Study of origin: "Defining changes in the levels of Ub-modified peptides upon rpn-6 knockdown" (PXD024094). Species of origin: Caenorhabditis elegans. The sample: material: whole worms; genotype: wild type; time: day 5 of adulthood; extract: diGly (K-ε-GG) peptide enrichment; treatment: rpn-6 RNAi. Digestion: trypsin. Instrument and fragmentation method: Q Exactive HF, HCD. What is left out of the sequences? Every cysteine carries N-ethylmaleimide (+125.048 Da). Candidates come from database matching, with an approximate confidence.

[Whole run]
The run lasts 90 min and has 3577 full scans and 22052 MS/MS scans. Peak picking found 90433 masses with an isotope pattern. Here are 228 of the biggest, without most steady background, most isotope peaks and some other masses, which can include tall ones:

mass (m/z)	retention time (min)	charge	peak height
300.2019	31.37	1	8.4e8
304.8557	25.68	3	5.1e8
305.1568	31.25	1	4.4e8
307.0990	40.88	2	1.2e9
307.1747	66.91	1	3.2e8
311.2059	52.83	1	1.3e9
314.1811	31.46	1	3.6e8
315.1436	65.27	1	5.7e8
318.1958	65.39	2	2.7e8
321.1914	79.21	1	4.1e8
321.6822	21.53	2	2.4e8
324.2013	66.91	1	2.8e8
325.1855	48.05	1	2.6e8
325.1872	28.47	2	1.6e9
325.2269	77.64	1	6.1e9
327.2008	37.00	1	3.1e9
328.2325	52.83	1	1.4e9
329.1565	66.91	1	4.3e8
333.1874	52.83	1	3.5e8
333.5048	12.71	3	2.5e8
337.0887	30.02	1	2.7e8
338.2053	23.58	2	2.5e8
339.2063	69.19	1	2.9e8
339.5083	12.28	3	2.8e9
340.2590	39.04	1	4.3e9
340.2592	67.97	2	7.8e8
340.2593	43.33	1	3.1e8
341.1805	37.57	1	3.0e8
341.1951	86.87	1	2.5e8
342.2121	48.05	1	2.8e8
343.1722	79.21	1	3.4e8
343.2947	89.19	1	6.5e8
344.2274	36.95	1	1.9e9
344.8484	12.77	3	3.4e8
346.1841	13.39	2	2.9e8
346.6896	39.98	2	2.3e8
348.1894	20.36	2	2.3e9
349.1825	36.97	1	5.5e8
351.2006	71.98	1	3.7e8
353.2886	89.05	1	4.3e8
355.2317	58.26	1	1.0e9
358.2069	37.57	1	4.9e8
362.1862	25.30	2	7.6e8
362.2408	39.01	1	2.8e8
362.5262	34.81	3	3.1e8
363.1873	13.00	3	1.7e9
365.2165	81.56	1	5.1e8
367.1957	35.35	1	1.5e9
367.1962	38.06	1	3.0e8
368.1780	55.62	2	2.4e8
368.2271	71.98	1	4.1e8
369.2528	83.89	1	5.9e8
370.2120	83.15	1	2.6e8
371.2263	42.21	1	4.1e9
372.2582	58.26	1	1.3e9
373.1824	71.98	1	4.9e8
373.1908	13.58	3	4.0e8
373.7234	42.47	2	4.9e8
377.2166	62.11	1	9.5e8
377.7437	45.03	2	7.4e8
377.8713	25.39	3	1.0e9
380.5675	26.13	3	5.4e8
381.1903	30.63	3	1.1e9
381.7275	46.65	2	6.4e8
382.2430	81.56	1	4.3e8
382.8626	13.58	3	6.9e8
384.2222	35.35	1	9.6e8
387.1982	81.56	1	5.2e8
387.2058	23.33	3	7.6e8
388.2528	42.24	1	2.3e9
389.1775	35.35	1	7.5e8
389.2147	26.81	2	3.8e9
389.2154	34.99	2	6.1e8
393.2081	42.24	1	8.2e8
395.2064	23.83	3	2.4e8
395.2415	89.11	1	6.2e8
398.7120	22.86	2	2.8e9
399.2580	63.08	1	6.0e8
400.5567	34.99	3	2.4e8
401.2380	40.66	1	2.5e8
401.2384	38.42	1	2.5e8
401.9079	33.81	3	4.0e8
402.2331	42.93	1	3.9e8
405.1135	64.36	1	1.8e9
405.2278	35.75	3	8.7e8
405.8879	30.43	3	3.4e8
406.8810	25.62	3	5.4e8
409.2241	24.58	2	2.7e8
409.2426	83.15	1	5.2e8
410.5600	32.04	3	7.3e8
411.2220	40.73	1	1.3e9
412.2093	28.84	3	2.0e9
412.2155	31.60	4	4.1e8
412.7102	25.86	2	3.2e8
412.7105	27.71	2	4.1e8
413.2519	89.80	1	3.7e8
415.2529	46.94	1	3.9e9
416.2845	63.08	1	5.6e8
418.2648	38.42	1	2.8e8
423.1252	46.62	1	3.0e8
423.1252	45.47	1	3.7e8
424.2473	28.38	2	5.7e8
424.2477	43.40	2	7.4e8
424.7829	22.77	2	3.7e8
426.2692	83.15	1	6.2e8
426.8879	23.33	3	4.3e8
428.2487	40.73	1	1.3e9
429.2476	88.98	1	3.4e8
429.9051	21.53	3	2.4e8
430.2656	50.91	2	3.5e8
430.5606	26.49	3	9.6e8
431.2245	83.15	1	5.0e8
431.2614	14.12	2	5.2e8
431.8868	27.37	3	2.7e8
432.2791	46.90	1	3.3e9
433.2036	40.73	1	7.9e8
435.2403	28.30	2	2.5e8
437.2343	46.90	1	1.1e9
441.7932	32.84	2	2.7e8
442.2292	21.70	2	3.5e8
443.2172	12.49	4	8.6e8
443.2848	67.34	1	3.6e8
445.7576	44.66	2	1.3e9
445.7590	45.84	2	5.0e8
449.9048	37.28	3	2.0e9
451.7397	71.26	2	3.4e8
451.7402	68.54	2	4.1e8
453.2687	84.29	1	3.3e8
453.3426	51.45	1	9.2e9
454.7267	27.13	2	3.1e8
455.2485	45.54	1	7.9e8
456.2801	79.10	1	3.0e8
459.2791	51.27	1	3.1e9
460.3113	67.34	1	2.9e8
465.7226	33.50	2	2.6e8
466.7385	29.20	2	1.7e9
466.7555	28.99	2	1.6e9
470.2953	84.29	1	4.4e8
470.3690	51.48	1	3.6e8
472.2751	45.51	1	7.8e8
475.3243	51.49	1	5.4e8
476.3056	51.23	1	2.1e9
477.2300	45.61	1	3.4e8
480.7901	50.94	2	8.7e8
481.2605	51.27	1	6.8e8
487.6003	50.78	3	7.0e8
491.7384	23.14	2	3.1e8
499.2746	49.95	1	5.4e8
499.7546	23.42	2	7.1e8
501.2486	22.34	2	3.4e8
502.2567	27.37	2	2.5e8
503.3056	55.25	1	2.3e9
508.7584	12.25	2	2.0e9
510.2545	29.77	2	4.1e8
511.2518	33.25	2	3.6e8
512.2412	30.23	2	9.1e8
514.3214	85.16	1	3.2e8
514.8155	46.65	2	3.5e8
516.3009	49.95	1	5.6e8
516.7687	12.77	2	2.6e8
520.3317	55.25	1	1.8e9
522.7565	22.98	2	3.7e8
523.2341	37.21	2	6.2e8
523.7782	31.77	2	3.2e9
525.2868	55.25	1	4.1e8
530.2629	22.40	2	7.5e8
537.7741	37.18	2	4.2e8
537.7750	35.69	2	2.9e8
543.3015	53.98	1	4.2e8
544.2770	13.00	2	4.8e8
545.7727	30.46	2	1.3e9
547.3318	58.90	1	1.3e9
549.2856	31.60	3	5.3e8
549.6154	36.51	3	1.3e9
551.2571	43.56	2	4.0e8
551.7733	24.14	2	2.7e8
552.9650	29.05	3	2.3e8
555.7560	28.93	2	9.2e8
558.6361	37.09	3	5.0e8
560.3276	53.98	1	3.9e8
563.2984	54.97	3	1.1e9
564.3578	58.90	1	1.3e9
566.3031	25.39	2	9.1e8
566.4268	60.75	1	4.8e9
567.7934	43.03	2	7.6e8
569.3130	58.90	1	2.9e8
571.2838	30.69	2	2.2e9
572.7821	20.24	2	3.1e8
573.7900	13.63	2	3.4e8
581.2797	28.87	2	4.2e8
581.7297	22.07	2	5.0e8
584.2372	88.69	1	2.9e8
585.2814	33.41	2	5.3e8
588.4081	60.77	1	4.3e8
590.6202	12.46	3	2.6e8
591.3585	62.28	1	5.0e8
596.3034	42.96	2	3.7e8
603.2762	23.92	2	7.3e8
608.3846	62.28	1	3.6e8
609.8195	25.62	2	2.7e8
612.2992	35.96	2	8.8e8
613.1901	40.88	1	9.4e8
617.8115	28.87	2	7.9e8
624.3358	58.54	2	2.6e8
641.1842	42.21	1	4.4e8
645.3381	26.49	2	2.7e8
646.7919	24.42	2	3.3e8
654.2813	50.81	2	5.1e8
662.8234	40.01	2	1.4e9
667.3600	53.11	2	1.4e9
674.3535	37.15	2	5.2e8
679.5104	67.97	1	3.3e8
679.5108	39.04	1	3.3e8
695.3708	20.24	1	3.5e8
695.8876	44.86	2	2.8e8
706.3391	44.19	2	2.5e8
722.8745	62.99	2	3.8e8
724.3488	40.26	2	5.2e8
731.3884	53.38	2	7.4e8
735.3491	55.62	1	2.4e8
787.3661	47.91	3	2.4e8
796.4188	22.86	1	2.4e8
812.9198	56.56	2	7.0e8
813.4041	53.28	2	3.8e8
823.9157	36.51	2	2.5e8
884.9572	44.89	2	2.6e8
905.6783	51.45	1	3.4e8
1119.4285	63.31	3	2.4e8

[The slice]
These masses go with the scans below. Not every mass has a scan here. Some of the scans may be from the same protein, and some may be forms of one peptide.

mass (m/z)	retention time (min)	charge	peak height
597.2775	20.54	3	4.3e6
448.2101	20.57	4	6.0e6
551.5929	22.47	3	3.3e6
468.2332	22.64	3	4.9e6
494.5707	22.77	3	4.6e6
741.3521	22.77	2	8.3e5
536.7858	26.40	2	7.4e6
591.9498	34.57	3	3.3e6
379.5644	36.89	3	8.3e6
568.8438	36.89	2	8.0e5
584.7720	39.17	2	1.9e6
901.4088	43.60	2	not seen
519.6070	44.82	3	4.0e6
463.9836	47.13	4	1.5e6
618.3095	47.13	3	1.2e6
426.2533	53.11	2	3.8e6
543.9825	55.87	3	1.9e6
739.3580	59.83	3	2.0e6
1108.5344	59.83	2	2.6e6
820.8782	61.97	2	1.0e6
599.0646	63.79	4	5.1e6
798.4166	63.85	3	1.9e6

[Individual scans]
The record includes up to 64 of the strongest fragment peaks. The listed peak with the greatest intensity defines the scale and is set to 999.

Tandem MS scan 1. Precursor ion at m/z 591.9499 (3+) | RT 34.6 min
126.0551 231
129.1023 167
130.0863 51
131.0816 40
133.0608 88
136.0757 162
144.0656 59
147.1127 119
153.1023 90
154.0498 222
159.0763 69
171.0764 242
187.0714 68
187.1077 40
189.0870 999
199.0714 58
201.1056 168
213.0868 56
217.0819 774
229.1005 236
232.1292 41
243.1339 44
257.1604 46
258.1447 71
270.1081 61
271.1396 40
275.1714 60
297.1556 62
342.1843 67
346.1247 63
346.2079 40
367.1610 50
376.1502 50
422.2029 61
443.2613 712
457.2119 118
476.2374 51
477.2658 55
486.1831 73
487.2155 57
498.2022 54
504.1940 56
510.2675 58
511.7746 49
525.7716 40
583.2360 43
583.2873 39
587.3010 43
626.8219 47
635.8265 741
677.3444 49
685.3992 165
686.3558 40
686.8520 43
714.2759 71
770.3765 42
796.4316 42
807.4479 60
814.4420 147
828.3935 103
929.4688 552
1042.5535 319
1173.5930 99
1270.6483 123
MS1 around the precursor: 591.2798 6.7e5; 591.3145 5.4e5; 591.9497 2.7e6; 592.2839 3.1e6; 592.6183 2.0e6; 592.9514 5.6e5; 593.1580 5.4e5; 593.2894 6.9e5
Sequences that fit:
* SEEGTPMIDEK(gg)PAQK [99%]
Peak labels: {"y1": 147.1127, "y2": 275.1714, "y3": 346.2079, "y4": 443.2613, "y5": 685.3992, "y6": 814.4420, "y7": 929.4688, "y8": 1042.5535, "y9": 1173.5930, "y9^2": 587.3010, "y10": 1270.6483, "y10^2": 635.8265, "y11^2": 686.3558, "b2": 217.0819, "b3": 346.1247, "b5": 504.1940, "y1-H2O": 129.1023, "y1-NH3": 130.0863, "y2-H2O": 257.1604, "y2-NH3": 258.1447, "y6-H2O": 796.4316, "y10-H2O^2": 626.8219, "y11-H2O^2": 677.3444, "y13-H2O^2": 770.3765, "b2-H2O": 199.0714, "b5-H2O": 486.1831, "b6-H2O": 583.2360, "b7-H2O": 714.2759, "a2": 189.0870, "internal GT-CO": 131.0816, "internal GT": 159.0763, "internal EG": 187.0714, "internal PM-CO": 201.1056, "internal PM": 229.1005, "internal PAQ": 297.1556, "internal PMI": 342.1843, "internal PMID": 457.2119, "internal DEK(gg)": 487.2155, "internal PMIDEK(gg)": 828.3935, "y11^2 isotope": 686.8520}

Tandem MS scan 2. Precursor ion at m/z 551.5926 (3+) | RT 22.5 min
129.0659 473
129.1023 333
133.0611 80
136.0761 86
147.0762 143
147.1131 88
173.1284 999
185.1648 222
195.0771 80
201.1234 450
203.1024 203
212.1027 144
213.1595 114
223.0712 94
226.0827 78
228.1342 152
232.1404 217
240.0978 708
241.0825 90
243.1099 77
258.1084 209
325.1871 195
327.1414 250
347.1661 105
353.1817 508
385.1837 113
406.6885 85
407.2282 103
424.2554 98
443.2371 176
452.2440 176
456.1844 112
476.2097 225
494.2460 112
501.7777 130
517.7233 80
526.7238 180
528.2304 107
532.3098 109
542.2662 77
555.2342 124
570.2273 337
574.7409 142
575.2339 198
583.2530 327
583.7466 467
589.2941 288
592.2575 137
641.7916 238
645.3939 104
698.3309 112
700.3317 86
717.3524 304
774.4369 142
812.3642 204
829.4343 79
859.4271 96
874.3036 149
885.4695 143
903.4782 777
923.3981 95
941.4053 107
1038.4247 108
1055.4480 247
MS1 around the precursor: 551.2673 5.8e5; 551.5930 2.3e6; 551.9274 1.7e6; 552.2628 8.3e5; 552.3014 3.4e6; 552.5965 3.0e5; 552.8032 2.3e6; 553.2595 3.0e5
Sequences that fit:
* EQLVQNEK(gg)NEHGN [99%]
Peak labels: {"y1": 133.0611, "y3": 327.1414, "y4": 456.1844, "y5": 570.2273, "y6": 812.3642, "y6^2": 406.6885, "y7": 941.4053, "y8": 1055.4480, "y8^2": 528.2304, "y9^2": 592.2575, "y10^2": 641.7916, "y11^2": 698.3309, "b2": 258.1084, "y7-H2O": 923.3981, "y8-NH3": 1038.4247, "y9-H2O^2": 583.2530, "y9-NH3^2": 583.7466, "b2-H2O": 240.0978, "b2-NH3": 241.0825, "b3-H2O": 353.1817}

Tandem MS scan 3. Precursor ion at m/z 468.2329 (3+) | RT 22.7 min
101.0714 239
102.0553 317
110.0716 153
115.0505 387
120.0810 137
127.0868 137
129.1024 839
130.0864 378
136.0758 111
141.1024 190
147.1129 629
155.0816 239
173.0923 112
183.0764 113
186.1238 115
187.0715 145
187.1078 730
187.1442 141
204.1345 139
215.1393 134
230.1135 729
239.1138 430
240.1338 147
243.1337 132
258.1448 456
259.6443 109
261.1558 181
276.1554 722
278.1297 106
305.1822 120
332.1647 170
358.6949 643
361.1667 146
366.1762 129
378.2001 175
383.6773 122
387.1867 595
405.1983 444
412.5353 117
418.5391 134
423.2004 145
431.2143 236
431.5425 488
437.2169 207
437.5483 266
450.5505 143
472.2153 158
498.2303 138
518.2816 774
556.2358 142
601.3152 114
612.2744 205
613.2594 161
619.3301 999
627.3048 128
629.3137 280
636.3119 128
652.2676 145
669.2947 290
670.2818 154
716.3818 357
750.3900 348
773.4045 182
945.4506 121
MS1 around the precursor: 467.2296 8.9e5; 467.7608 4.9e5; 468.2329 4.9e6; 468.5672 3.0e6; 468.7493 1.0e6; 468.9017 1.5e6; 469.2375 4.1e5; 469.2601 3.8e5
Sequences that fit:
* QSK(gg)GDGPTIEEK [99%]
Peak labels: {"y1": 147.1129, "y2": 276.1554, "y3": 405.1983, "y4": 518.2816, "y4^2": 259.6443, "y5": 619.3301, "y6": 716.3818, "y6^2": 358.6949, "y7": 773.4045, "y9": 945.4506, "y1-H2O": 129.1024, "y1-NH3": 130.0864, "y2-H2O": 258.1448, "y3-H2O": 387.1867, "y5-H2O": 601.3152, "y7-H2O^2": 378.2001, "b4-NH3": 498.2303, "b5-H2O": 612.2744, "b5-NH3": 613.2594, "b6-H2O": 669.2947, "b6-NH3": 670.2818, "b7-H2O^2": 383.6773, "a1": 101.0714, "internal GP-CO": 127.0868, "internal GP": 155.0816, "internal TI-CO": 187.1442, "internal TI": 215.1393, "internal IE": 243.1337, "internal K(gg)GDG": 472.2153, "imm(E)": 102.0553}

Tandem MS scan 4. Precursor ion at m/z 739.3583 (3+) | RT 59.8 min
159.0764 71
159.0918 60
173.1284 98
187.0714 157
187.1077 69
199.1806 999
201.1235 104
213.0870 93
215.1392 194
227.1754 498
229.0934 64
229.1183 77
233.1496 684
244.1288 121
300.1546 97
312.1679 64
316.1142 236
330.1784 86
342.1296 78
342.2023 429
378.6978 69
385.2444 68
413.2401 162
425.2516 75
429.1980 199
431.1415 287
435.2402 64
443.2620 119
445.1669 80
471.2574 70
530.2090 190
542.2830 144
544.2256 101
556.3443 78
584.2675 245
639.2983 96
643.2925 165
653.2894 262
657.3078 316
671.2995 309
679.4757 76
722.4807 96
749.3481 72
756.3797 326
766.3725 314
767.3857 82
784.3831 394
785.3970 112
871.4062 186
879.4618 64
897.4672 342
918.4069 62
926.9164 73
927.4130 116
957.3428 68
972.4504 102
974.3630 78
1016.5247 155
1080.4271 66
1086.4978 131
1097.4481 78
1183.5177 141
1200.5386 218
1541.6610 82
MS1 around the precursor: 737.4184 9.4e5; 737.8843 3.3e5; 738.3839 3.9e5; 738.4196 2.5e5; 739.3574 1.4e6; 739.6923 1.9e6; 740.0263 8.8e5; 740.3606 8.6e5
Sequences that fit:
* LLDAEDVDTNNPDEK(gg)SIIT [99%]
Peak labels: {"y2": 233.1496, "y8": 1016.5247, "b2": 227.1754, "b3": 342.2023, "b4": 413.2401, "b5": 542.2830, "b6": 657.3078, "b7": 756.3797, "b8": 871.4062, "b9": 972.4504, "b10": 1086.4978, "b11": 1200.5386, "b14": 1541.6610, "y2-H2O": 215.1392, "b6-H2O": 639.2983, "b11-NH3": 1183.5177, "b16-H2O^2": 926.9164, "b16-NH3^2": 927.4130, "a2": 199.1806, "a4": 385.2444, "internal DA-CO": 159.0764, "internal SI-CO": 173.1284, "internal DA": 187.0714, "internal SI": 201.1235, "internal PD": 213.0870, "internal NN": 229.0934, "internal LD": 229.1183, "internal LDA": 300.1546, "internal K(gg)S-H2O": 312.1679, "internal DAE": 316.1142, "internal K(gg)S": 330.1784, "internal PDE": 342.1296, "internal K(gg)SI-H2O": 425.2516, "internal LDAE": 429.1980, "internal DAED": 431.1415, "internal K(gg)SI": 443.2620, "internal DTNN": 445.1669, "internal K(gg)SII": 556.3443, "internal PDEK(gg)": 584.2675, "internal PDEK(gg)S": 671.2995, "internal PDEK(gg)SI": 784.3831}

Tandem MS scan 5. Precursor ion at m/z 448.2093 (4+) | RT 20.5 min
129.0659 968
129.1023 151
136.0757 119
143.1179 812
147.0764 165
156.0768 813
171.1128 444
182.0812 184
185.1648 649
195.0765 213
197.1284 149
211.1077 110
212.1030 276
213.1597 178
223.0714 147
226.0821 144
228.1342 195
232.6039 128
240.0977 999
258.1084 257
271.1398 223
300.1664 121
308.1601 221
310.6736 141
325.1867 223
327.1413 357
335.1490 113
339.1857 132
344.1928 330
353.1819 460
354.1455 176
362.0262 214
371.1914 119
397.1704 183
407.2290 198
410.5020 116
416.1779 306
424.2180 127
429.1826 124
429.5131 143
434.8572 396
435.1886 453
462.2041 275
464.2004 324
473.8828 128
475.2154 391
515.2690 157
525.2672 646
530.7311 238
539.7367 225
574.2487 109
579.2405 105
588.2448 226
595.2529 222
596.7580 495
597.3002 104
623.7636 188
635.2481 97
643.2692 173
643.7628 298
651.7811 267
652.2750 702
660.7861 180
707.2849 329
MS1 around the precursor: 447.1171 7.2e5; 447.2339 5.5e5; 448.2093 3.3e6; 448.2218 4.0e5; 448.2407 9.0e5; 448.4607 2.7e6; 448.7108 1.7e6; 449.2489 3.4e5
Compared with scan 2, this peptide measures about 137.05 Da heavier. Recurring here: scan 2's b2. Moved by the same mass, divided by the ion's charge: that scan's y3 to 464.2004 (y4 here), y5 to 707.2849 (y6 here), y6^2 to 475.2154 (y7^2 here), y8^2 to 596.7580 (y9^2 here), y9^2 to 660.7861 (y10^2 here).
Sequences that fit:
* EQLVQNEK(gg)NEHGNH [99%]
Peak labels: {"y1": 156.0768, "y3": 327.1413, "y4": 464.2004, "y4^2": 232.6039, "y6": 707.2849, "y6^2": 354.1455, "y7^2": 475.2154, "y8^2": 539.7367, "y9^2": 596.7580, "y10^2": 660.7861, "y11^3": 473.8828, "b2": 258.1084, "b3": 371.1914, "y8-H2O^2": 530.7311, "y9-NH3^2": 588.2448, "y10-H2O^2": 651.7811, "y10-NH3^2": 652.2750, "b2-H2O": 240.0977, "b3-H2O": 353.1819}

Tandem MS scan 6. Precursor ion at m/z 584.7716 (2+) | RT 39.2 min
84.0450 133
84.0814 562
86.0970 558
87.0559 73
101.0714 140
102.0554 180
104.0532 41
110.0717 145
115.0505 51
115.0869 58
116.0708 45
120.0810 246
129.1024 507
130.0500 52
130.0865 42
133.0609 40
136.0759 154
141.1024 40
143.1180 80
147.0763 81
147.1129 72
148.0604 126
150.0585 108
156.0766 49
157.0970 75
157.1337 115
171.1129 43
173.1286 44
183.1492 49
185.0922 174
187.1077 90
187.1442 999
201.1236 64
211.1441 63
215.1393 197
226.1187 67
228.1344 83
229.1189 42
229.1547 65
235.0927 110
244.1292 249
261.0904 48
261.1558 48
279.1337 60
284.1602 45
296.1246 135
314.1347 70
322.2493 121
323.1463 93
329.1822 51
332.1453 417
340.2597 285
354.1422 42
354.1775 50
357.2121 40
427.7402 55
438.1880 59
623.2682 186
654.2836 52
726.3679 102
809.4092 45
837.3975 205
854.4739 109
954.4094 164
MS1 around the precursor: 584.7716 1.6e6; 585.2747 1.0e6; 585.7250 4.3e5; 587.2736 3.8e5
Sequences that fit:
* TINWHGQPSE [99%]
Peak labels: {"y1": 148.0604, "y2": 235.0927, "y3": 332.1453, "y6": 654.2836, "y8": 954.4094, "b2": 215.1393, "b3": 329.1822, "b7": 837.3975, "y1-H2O": 130.0500, "y3-H2O": 314.1347, "a2": 187.1442, "a7": 809.4092, "internal HGQ": 323.1463, "internal NWH": 438.1880, "imm(E-H2O)": 84.0450, "imm(L/I)": 86.0970, "imm(N)": 87.0559, "imm(Q)": 101.0714, "imm(E)": 102.0554, "imm(H)": 110.0717}

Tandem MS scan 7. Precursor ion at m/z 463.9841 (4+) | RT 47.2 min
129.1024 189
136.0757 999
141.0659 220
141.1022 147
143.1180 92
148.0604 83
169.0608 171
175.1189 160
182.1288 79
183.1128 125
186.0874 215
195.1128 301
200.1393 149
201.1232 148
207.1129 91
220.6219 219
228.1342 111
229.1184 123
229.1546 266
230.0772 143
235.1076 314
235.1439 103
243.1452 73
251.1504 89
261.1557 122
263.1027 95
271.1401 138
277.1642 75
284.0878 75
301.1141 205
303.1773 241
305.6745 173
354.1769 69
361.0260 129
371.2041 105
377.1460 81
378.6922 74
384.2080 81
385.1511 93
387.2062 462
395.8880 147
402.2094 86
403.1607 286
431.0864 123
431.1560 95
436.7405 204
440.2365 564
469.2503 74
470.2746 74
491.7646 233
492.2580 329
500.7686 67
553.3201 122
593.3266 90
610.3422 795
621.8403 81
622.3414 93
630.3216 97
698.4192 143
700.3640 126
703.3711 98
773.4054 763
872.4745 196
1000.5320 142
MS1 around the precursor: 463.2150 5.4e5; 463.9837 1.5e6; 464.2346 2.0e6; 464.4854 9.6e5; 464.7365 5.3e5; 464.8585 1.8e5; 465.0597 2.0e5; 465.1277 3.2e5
Sequences that fit:
* ANDFYK(gg)QVYGLHQR [99%]
Peak labels: {"y1": 175.1189, "y2": 303.1773, "y3": 440.2365, "y3^2": 220.6219, "y4": 553.3201, "y4^2": 277.1642, "y5": 610.3422, "y5^2": 305.6745, "y6": 773.4054, "y6^2": 387.2062, "y7": 872.4745, "y7^2": 436.7405, "y8": 1000.5320, "y8^2": 500.7686, "y9^2": 621.8403, "y10^2": 703.3711, "y10^3": 469.2503, "b2": 186.0874, "b3": 301.1141, "y6-NH3^2": 378.6922, "y8-NH3^2": 492.2580, "b2-NH3": 169.0608, "b3-NH3": 284.0878, "b4-NH3": 431.1560, "internal QV-CO": 200.1393, "internal QV": 228.1342, "internal ND": 230.0772, "internal DF-CO": 235.1076, "internal LH": 251.1504, "internal DF": 263.1027, "internal K(gg)Q": 371.2041, "internal NDF": 377.1460, "internal K(gg)QV": 470.2746, "imm(Y)": 136.0757, "y9^2 isotope": 622.3414}

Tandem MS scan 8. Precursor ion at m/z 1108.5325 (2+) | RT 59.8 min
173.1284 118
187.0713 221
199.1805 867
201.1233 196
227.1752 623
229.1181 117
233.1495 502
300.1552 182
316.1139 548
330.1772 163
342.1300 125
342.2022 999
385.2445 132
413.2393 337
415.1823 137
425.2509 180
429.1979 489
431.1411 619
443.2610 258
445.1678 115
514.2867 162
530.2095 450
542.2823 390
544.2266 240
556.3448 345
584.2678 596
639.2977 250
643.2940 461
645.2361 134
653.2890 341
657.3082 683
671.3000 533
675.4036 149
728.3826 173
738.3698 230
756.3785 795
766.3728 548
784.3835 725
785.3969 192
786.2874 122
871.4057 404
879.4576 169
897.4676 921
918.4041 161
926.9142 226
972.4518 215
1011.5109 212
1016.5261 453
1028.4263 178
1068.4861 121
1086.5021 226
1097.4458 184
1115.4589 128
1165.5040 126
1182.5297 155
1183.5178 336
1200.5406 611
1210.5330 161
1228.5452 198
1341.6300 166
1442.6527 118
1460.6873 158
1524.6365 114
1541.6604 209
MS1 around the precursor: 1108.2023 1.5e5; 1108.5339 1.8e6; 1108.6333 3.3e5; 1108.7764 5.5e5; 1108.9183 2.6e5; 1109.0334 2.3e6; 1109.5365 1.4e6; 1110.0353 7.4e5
The same neutral mass as scan 4, at another charge and at about the same time. Shared peaks include that scan's b7, b8, b9, b10, b11, b14, y2 and y8.
Sequences that fit:
* LLDAEDVDTNNPDEK(gg)SIIT [99%]
Peak labels: {"y2": 233.1495, "y5": 675.4036, "y8": 1016.5261, "y12": 1460.6873, "b2": 227.1752, "b3": 342.2022, "b4": 413.2393, "b5": 542.2823, "b6": 657.3082, "b7": 756.3785, "b8": 871.4057, "b9": 972.4518, "b10": 1086.5021, "b11": 1200.5406, "b14": 1541.6604, "b6-H2O": 639.2977, "b7-H2O": 738.3698, "b10-H2O": 1068.4861, "b11-H2O": 1182.5297, "b11-NH3": 1183.5178, "b14-NH3": 1524.6365, "b16-H2O^2": 926.9142, "a2": 199.1805, "a4": 385.2445, "a5": 514.2867, "a7": 728.3826, "internal SI-CO": 173.1284, "internal DA": 187.0713, "internal SI": 201.1233, "internal LD": 229.1181, "internal LDA": 300.1552, "internal DAE": 316.1139, "internal K(gg)S": 330.1772, "internal PDE": 342.1300, "internal AEDV": 415.1823, "internal K(gg)SI-H2O": 425.2509, "internal LDAE": 429.1979, "internal DAED": 431.1411, "internal K(gg)SI": 443.2610, "internal DTNN": 445.1678, "internal K(gg)SII": 556.3448, "internal PDEK(gg)": 584.2678, "internal PDEK(gg)S": 671.3000, "internal PDEK(gg)SI": 784.3835}

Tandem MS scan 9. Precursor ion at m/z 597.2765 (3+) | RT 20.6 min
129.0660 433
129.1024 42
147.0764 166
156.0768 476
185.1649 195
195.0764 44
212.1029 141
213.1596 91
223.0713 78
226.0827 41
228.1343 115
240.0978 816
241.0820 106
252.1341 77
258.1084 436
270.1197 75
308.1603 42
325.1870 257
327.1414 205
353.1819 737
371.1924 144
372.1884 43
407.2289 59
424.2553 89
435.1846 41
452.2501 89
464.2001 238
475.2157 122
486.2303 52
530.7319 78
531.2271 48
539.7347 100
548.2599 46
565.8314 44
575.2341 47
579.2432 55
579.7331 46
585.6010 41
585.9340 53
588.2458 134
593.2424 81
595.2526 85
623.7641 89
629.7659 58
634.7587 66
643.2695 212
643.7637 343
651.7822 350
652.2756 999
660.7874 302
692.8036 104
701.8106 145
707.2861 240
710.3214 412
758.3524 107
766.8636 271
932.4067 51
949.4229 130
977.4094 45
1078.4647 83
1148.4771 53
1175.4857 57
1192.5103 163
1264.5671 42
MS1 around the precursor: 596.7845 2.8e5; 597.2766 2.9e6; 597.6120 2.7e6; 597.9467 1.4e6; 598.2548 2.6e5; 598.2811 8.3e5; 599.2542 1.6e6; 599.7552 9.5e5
Same neutral mass as scan 5, at another charge and at about the same time. The peaks in common include scan 5's b3, y1, y3, y4, y6, y7^2, y8^2 and y10^2.
Sequences that fit:
* EQLVQNEK(gg)NEHGNH [99%]
Peak labels: {"y1": 156.0768, "y2": 270.1197, "y3": 327.1414, "y4": 464.2001, "y5": 593.2424, "y6": 707.2861, "y7": 949.4229, "y7^2": 475.2157, "y8": 1078.4647, "y8^2": 539.7347, "y9": 1192.5103, "y10^2": 660.7874, "y11^2": 710.3214, "y12^2": 766.8636, "b2": 258.1084, "b3": 371.1924, "y5-H2O": 575.2341, "y8-H2O^2": 530.7319, "y8-NH3^2": 531.2271, "y9-NH3": 1175.4857, "y9-NH3^2": 588.2458, "y10-H2O^2": 651.7822, "y10-NH3^2": 652.2756, "y11-NH3^2": 701.8106, "y12-NH3^2": 758.3524, "b2-H2O": 240.0978, "b2-NH3": 241.0820, "b3-H2O": 353.1819, "b4-H2O": 452.2501, "internal LV-CO": 185.1649, "internal LV": 213.1596, "internal VQ": 228.1343, "internal EK(gg)": 372.1884, "internal NEK(gg)": 486.2303}

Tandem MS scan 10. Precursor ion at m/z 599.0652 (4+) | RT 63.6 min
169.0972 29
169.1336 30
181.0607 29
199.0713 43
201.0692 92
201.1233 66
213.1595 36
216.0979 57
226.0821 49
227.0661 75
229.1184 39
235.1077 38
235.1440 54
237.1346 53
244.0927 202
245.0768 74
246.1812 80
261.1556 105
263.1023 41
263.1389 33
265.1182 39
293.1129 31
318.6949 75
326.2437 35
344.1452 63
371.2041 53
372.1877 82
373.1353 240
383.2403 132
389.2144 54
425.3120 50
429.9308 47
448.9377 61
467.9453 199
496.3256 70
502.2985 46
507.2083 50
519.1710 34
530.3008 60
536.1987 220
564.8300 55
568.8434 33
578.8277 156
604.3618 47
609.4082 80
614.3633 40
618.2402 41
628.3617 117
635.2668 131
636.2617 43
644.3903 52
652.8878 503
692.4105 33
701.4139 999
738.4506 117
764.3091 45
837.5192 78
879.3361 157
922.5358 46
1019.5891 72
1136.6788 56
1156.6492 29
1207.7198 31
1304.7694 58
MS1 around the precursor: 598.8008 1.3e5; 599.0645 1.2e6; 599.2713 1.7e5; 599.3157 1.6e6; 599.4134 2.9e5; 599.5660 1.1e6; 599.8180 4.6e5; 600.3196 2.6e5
Sequences that fit:
* NEEYVEDLPPAGK(gg)VELIHVK [99%]
Peak labels: {"y2": 246.1812, "y3": 383.2403, "y4": 496.3256, "y5": 609.4082, "y6": 738.4506, "y7": 837.5192, "y9": 1136.6788, "y9^2": 568.8434, "y10": 1207.7198, "y10^2": 604.3618, "y11": 1304.7694, "y11^2": 652.8878, "y12^2": 701.4139, "y12^3": 467.9453, "b2": 244.0927, "b3": 373.1353, "b4": 536.1987, "b5": 635.2668, "b6": 764.3091, "b7": 879.3361, "y12-H2O^2": 692.4105, "b2-H2O": 226.0821, "b2-NH3": 227.0661, "b4-NH3": 519.1710, "b5-NH3": 618.2402, "a2": 216.0979, "internal PA": 169.0972, "internal VE-CO": 201.1233, "internal VE": 229.1184, "internal YV-CO": 235.1440, "internal HV": 237.1346, "internal ED": 245.0768, "internal YV": 263.1389, "internal EY-CO": 265.1182, "internal EY": 293.1129, "internal VED": 344.1452, "internal AGK(gg)": 371.2041, "internal YVED": 507.2083}

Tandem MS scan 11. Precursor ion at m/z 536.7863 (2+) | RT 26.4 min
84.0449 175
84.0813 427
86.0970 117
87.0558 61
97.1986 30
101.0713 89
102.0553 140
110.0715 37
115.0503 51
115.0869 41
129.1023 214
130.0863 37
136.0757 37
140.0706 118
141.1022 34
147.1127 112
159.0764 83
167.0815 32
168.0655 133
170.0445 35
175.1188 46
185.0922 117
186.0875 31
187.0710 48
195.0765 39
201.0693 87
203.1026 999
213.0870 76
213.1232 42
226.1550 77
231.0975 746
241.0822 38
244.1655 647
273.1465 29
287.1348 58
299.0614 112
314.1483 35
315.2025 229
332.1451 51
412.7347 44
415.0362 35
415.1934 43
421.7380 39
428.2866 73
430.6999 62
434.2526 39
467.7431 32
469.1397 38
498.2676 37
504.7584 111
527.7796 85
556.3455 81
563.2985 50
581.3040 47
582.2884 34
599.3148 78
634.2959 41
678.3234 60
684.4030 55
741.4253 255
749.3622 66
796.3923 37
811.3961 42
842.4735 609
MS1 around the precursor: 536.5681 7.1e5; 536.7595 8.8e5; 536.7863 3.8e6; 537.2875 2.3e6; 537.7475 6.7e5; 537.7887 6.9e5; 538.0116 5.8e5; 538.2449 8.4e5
Sequences that fit:
* TETGQQLAPK [99%]
Peak labels: {"y1": 147.1127, "y2": 244.1655, "y3": 315.2025, "y4": 428.2866, "y5": 556.3455, "y6": 684.4030, "y7": 741.4253, "y8": 842.4735, "y8^2": 421.7380, "b2": 231.0975, "b3": 332.1451, "y1-H2O": 129.1023, "y1-NH3": 130.0863, "y2-H2O": 226.1550, "y8-H2O^2": 412.7347, "b2-H2O": 213.0870, "b8-H2O": 811.3961, "a2": 203.1026, "precursor-H2O^2": 527.7796, "internal TG": 159.0764, "internal GQ": 186.0875, "internal TGQ": 287.1348, "internal GQQ": 314.1483, "internal TGQQ": 415.1934, "imm(E-H2O)": 84.0449, "imm(K-NH3)": 84.0813, "imm(L/I)": 86.0970, "imm(Q)": 101.0713, "imm(E)": 102.0553}

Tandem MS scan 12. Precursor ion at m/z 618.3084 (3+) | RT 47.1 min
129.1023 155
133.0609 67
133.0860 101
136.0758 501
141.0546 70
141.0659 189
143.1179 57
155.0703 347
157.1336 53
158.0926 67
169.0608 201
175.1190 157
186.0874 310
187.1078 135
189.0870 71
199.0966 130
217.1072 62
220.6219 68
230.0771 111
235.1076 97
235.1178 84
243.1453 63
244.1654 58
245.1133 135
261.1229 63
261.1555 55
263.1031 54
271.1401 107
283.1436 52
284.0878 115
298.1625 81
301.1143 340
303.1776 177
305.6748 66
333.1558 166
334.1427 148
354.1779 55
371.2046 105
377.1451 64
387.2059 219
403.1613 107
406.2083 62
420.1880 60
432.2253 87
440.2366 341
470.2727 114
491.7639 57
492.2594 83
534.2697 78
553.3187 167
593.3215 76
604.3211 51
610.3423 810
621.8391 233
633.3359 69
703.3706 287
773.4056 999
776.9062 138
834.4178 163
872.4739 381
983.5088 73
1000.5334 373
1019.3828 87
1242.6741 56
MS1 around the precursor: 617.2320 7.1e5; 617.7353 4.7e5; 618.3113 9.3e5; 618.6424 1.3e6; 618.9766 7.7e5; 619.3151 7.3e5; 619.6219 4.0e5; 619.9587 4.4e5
Same neutral mass as scan 7, at another charge and at about the same time. Recurring here: that scan's y5, y5^2, y6, y6^2, y7, y8, y9^2 and y10^2.
Sequences that fit:
* ANDFYK(gg)QVYGLHQR [99%]
Peak labels: {"y1": 175.1190, "y2": 303.1776, "y3": 440.2366, "y3^2": 220.6219, "y4": 553.3187, "y5": 610.3423, "y5^2": 305.6748, "y6": 773.4056, "y6^2": 387.2059, "y7": 872.4739, "y8": 1000.5334, "y9": 1242.6741, "y9^2": 621.8391, "y10^2": 703.3706, "y11^2": 776.9062, "y12^2": 834.4178, "b2": 186.0874, "b3": 301.1143, "y5-NH3": 593.3215, "y8-NH3": 983.5088, "y8-NH3^2": 492.2594, "b2-NH3": 169.0608, "b3-NH3": 284.0878, "a2": 158.0926, "internal ND": 230.0771, "internal DF-CO": 235.1076, "internal DF": 263.1031, "internal K(gg)Q": 371.2046, "internal NDF": 377.1451, "internal YK(gg)": 406.2083, "internal K(gg)QV": 470.2727, "internal YK(gg)Q": 534.2697, "internal YK(gg)QV": 633.3359, "imm(Y)": 136.0758}

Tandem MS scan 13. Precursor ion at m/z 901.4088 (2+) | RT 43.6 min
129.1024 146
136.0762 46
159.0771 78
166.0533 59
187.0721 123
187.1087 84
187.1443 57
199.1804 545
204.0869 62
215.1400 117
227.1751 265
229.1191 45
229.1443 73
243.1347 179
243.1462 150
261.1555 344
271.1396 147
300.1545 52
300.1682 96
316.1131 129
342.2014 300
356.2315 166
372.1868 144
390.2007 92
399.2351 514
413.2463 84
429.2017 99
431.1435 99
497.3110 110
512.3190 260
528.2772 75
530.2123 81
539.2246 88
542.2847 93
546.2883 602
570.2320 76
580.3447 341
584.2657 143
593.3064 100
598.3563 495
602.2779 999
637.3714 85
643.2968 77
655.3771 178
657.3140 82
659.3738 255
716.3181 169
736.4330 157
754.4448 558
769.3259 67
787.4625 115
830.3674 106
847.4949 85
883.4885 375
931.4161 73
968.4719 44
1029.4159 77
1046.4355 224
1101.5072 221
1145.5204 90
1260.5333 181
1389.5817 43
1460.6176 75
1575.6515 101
Sequences that fit:
* LLDAEDVDTNNNPDEK [98%]
Peak labels: {"y5": 602.2779, "y6": 716.3181, "y7": 830.3674, "y8": 931.4161, "y9": 1046.4355, "y10": 1145.5204, "y11": 1260.5333, "y12": 1389.5817, "y13": 1460.6176, "y14": 1575.6515, "b2": 227.1751, "b3": 342.2014, "b4": 413.2463, "b5": 542.2847, "b6": 657.3140, "y1-H2O": 129.1024, "y5-H2O": 584.2657, "y9-NH3": 1029.4159, "a2": 199.1804, "internal LDA": 300.1545, "internal DAE": 316.1131, "internal LDAE": 429.2017, "internal DAED": 431.1435}

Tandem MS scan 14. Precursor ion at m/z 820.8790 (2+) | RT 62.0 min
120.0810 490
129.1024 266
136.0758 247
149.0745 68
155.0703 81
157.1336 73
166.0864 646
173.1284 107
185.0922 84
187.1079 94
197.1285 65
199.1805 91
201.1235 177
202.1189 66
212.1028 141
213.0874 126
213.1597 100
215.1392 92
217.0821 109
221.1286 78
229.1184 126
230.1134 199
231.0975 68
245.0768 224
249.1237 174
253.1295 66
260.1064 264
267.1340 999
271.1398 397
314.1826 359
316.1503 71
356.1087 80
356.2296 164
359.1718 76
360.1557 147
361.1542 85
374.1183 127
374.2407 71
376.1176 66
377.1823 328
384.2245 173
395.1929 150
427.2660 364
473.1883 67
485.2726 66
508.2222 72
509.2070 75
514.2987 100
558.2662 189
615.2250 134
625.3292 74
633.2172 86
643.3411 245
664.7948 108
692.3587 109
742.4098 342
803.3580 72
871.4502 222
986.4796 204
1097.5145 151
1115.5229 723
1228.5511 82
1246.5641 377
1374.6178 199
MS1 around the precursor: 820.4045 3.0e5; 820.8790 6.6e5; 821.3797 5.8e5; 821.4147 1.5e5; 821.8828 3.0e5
Sequences that fit:
* AK(gg)ISEVEDEMQTF [99%]
Peak labels: {"y1": 166.0864, "y2": 267.1340, "y3": 395.1929, "b2": 314.1826, "b3": 427.2660, "b4": 514.2987, "b5": 643.3411, "b6": 742.4098, "b7": 871.4502, "b8": 986.4796, "b9": 1115.5229, "b9^2": 558.2662, "b10": 1246.5641, "b11": 1374.6178, "y2-H2O": 249.1237, "y3-H2O": 377.1823, "y4-H2O": 508.2222, "y4-NH3": 509.2070, "b5-H2O": 625.3292, "b9-H2O": 1097.5145, "b10-H2O": 1228.5511, "internal IS-CO": 173.1284, "internal IS": 201.1235, "internal QT-CO": 202.1189, "internal QT-H2O": 212.1028, "internal SE": 217.0821, "internal EV": 229.1184, "internal QT": 230.1134, "internal ED": 245.0768, "internal MQ": 260.1064, "internal SEV": 316.1503, "internal EDE-H2O": 356.1087, "internal K(gg)I": 356.2296, "internal MQT": 361.1542, "internal EDE": 374.1183, "internal DEM": 376.1176, "internal EVED": 473.1883, "imm(F)": 120.0810}

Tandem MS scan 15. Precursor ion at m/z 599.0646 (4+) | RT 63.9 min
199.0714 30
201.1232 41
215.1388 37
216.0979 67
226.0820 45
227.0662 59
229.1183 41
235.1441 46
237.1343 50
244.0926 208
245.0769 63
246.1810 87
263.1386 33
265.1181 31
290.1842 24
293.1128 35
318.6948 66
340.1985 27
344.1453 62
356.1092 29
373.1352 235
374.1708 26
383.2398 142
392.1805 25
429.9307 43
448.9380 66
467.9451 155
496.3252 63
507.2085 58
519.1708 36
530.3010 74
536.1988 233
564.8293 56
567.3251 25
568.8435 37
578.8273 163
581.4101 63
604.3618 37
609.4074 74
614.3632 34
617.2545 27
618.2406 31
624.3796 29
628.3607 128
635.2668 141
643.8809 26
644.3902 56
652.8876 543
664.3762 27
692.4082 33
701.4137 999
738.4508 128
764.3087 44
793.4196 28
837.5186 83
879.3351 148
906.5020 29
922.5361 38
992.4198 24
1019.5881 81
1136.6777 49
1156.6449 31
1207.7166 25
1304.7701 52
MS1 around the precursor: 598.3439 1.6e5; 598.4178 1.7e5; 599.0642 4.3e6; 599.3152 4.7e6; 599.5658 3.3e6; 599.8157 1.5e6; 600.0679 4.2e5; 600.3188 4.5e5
Same precursor as scan 10 and at about the same time. Shared peaks include scan 10's y9, y9^2, y10, y10^2, y11, y11^2, y12^2 and y12^3.
Sequences that fit:
* NEEYVEDLPPAGK(gg)VELIHVK [99%]
Peak labels: {"y2": 246.1810, "y3": 383.2398, "y4": 496.3252, "y5": 609.4074, "y6": 738.4508, "y7": 837.5186, "y9": 1136.6777, "y9^2": 568.8435, "y10": 1207.7166, "y10^2": 604.3618, "y11": 1304.7701, "y11^2": 652.8876, "y12^2": 701.4137, "y12^3": 467.9451, "b2": 244.0926, "b3": 373.1352, "b4": 536.1988, "b5": 635.2668, "b6": 764.3087, "b7": 879.3351, "b8": 992.4198, "y11-H2O^2": 643.8809, "y12-H2O^2": 692.4082, "b2-H2O": 226.0820, "b2-NH3": 227.0662, "b3-NH3": 356.1092, "b4-NH3": 519.1708, "b5-H2O": 617.2545, "b5-NH3": 618.2406, "a2": 216.0979, "internal VE-CO": 201.1232, "internal VE": 229.1183, "internal YV-CO": 235.1441, "internal HV": 237.1343, "internal ED": 245.0769, "internal YV": 263.1386, "internal EY-CO": 265.1181, "internal EY": 293.1128, "internal VED": 344.1453, "internal EYV-H2O": 374.1708, "internal EYV": 392.1805, "internal YVED": 507.2085, "internal PAGK(gg)V": 567.3251, "internal PPAGK(gg)V": 664.3762}

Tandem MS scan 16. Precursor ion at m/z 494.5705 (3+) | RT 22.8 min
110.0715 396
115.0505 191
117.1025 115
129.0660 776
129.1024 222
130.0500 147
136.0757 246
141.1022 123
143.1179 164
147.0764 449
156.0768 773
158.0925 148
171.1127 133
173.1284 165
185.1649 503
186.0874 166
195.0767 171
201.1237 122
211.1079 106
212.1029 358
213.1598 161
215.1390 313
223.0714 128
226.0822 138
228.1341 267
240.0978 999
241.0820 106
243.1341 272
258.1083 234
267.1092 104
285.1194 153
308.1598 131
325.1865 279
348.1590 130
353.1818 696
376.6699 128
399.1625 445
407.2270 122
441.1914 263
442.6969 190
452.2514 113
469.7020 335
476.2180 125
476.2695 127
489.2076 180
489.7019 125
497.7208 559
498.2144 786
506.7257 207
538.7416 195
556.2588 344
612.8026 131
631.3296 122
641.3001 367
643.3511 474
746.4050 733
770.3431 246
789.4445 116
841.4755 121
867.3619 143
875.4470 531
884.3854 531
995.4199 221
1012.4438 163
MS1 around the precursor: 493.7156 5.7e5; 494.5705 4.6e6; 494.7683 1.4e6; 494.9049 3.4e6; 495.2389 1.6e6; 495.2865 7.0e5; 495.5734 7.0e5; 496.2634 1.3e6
Relative to scan 2, the neutral mass is about 171.07 Da lighter. Shared peaks include that scan's b2. Shifted by that mass: scan 2's y3 to 156.0768 (y1 here), y4 to 285.1194 (y2 here), y5 to 399.1625 (y3 here), y6 to 641.3001 (y4 here), y7 to 770.3431 (y5 here).
Sequences that fit:
* EQLVQNEK(gg)NEH [99%]
Peak labels: {"y1": 156.0768, "y2": 285.1194, "y3": 399.1625, "y4": 641.3001, "y5": 770.3431, "y6": 884.3854, "y6^2": 442.6969, "y7": 1012.4438, "y7^2": 506.7257, "y8^2": 556.2588, "y9^2": 612.8026, "b2": 258.1083, "y2-H2O": 267.1092, "y5-H2O^2": 376.6699, "y6-NH3": 867.3619, "y7-NH3": 995.4199, "y7-H2O^2": 497.7208, "y7-NH3^2": 498.2144, "b2-H2O": 240.0978, "b2-NH3": 241.0820, "b3-H2O": 353.1818, "b4-H2O": 452.2514, "internal LV-CO": 185.1649, "internal LV": 213.1598, "internal VQ": 228.1341, "imm(H)": 110.0715}

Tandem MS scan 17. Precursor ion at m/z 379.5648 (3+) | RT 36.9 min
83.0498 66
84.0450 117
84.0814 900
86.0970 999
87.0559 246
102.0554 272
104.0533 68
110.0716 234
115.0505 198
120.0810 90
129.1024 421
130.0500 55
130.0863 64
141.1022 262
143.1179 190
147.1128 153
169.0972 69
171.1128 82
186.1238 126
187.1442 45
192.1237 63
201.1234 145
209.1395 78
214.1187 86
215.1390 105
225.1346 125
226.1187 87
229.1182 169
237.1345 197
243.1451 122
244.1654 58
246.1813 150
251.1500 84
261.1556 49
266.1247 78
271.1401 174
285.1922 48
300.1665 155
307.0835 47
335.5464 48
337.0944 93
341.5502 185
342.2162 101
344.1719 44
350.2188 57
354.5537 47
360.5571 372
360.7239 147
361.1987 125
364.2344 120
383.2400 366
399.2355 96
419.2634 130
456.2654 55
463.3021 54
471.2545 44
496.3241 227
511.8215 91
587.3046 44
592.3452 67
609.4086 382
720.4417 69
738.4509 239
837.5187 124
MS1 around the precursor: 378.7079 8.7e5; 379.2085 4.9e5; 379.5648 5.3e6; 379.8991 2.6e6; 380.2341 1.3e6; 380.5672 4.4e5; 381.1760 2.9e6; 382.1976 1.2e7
Against scan 15, this peptide measures about 1256.56 Da lighter. Recurring here: that scan's y2, y3, y4, y5, y6 and y7.
Sequences that fit:
* GK(gg)VELIHVK [99%]
Peak labels: {"y1": 147.1128, "y2": 246.1813, "y3": 383.2400, "y3^2": 192.1237, "y4": 496.3241, "y5": 609.4086, "y6": 738.4509, "y7": 837.5187, "y7^2": 419.2634, "y8^3": 360.5571, "b2": 300.1665, "b3": 399.2355, "y1-H2O": 129.1024, "y1-NH3": 130.0863, "y6-H2O": 720.4417, "y6-H2O^2": 360.7239, "internal IHV": 350.2188, "internal LIH": 364.2344, "internal LIHV": 463.3021, "internal K(gg)VE": 471.2545, "imm(E-H2O)": 84.0450, "imm(K-NH3)": 84.0814, "imm(L/I)": 86.0970, "imm(E)": 102.0554, "imm(H)": 110.0716}

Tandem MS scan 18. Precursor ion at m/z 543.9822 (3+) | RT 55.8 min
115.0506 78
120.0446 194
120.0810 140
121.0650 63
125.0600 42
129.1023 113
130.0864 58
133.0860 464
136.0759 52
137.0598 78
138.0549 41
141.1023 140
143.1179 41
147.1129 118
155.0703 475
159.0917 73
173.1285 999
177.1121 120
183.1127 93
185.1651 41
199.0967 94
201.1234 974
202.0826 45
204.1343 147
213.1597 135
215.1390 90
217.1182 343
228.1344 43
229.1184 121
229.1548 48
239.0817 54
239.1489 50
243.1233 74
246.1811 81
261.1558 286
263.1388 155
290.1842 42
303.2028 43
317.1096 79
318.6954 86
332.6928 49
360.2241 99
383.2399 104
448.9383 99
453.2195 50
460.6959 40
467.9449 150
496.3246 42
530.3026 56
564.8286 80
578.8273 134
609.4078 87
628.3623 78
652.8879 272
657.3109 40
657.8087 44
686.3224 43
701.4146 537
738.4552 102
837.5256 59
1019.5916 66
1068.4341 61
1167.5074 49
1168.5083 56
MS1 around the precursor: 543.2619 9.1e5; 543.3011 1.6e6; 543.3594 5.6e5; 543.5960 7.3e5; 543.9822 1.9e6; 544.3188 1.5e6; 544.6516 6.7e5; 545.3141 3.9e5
Against scan 17, this peptide measures about 493.25 Da heavier. Shared peaks include that scan's y1, y2, y3, y4, y5, y6 and y7.
Sequences that fit:
* DLPPAGK(gg)VELIHVK [99%]
Peak labels: {"y1": 147.1129, "y2": 246.1811, "y3": 383.2399, "y4": 496.3246, "y5": 609.4078, "y6": 738.4552, "y7": 837.5256, "y11^2": 652.8879, "y12^2": 701.4146, "y12^3": 467.9449, "b2": 229.1184, "y1-H2O": 129.1023, "y1-NH3": 130.0864, "y2-NH3": 229.1548, "a2": 201.1234}

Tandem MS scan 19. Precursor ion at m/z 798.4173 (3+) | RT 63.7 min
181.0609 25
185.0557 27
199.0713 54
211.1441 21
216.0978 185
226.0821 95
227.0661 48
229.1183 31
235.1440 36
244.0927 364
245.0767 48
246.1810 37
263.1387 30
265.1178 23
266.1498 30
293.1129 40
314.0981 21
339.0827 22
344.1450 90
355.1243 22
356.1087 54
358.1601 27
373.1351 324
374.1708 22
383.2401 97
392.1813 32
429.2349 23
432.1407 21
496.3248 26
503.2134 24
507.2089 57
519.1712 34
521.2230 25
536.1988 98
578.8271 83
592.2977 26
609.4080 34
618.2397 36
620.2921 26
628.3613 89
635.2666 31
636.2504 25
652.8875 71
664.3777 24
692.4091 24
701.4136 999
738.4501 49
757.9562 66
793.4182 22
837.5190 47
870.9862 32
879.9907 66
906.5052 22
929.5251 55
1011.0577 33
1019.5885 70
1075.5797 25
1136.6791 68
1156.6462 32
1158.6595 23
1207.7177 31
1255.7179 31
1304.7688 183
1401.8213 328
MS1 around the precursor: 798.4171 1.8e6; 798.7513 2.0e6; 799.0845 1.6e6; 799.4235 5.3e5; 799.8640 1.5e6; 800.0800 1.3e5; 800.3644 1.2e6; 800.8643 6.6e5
Same neutral mass as scan 15, at another charge and at about the same time. Shared peaks include that scan's y5, y6, y7, y9, y10, y11, y11^2 and y12^2.
Sequences that fit:
* NEEYVEDLPPAGK(gg)VELIHVK [99%]
Peak labels: {"y2": 246.1810, "y3": 383.2401, "y4": 496.3248, "y5": 609.4080, "y6": 738.4501, "y7": 837.5190, "y9": 1136.6791, "y10": 1207.7177, "y11": 1304.7688, "y11^2": 652.8875, "y12": 1401.8213, "y12^2": 701.4136, "y13^2": 757.9562, "y15^2": 879.9907, "y16^2": 929.5251, "y17^2": 1011.0577, "y18^2": 1075.5797, "b2": 244.0927, "b3": 373.1351, "b4": 536.1988, "b5": 635.2666, "y12-H2O^2": 692.4091, "y15-H2O^2": 870.9862, "b2-H2O": 226.0821, "b2-NH3": 227.0661, "b3-H2O": 355.1243, "b3-NH3": 356.1087, "b4-NH3": 519.1712, "b5-NH3": 618.2397, "a2": 216.0978, "internal LP": 211.1441, "internal VE": 229.1183, "internal YV-CO": 235.1440, "internal ED": 245.0767, "internal YV": 263.1387, "internal EY-CO": 265.1178, "internal PPA": 266.1498, "internal EY": 293.1129, "internal VED": 344.1450, "internal EDL": 358.1601, "internal EYV-H2O": 374.1708, "internal EYV": 392.1813, "internal YVED": 507.2089, "internal EEYV": 521.2230, "internal PPAGK(gg)V": 664.3777}

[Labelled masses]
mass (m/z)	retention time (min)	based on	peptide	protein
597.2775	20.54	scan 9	EQLVQNEK(gg)NEHGNH	Uncharacterized protein (F5GUH2)
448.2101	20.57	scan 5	EQLVQNEK(gg)NEHGNH	Uncharacterized protein (F5GUH2)
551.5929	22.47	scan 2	EQLVQNEK(gg)NEHGN	Uncharacterized protein (F5GUH2)
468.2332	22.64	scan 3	QSK(gg)GDGPTIEEK	VAB-10A protein (G5EEC3)
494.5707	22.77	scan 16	EQLVQNEK(gg)NEH	Uncharacterized protein (F5GUH2)
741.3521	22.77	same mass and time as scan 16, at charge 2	EQLVQNEK(gg)NEH	Uncharacterized protein (F5GUH2)
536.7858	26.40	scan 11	TETGQQLAPK	VAB-10A protein (G5EEC3)
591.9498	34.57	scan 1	SEEGTPMIDEK(gg)PAQK	Major facilitator superfamily (MFS) profile domain-containing protein (G5EEI9)
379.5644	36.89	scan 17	GK(gg)VELIHVK	Uncharacterized protein (F5GUH2)
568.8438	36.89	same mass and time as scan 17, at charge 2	GK(gg)VELIHVK	Uncharacterized protein (F5GUH2)
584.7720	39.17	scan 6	TINWHGQPSE	VAB-10A protein (G5EEC3)
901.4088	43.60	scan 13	LLDAEDVDTNNNPDEK	a variant or close relative of VAB-10A protein (G5EEC3)
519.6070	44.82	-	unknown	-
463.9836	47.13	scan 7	ANDFYK(gg)QVYGLHQR	VAB-10A protein (G5EEC3)
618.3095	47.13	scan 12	ANDFYK(gg)QVYGLHQR	VAB-10A protein (G5EEC3)
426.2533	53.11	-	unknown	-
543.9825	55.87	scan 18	DLPPAGK(gg)VELIHVK	Uncharacterized protein (F5GUH2)
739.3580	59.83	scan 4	LLDAEDVDTNNPDEK(gg)SIIT	VAB-10A protein (G5EEC3)
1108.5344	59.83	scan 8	LLDAEDVDTNNPDEK(gg)SIIT	VAB-10A protein (G5EEC3)
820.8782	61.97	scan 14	AK(gg)ISEVEDEMQTF	VAB-10A protein (G5EEC3)
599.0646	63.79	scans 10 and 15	NEEYVEDLPPAGK(gg)VELIHVK	Uncharacterized protein (F5GUH2)
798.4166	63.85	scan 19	NEEYVEDLPPAGK(gg)VELIHVK	Uncharacterized protein (F5GUH2)

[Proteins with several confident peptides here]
- Scans 2, 5, 9, 10, 15, 16, 17, 18 and 19: 6 peptides of Uncharacterized protein (CELE_W05B5.1, F5GUH2). These scans cover residues 173-186 and 197-216 of its 226 residues.
- Scans 3, 4, 6, 7, 8, 11, 12, 13 and 14: 7 peptides of VAB-10A protein (G5EEC3) or of its close relatives.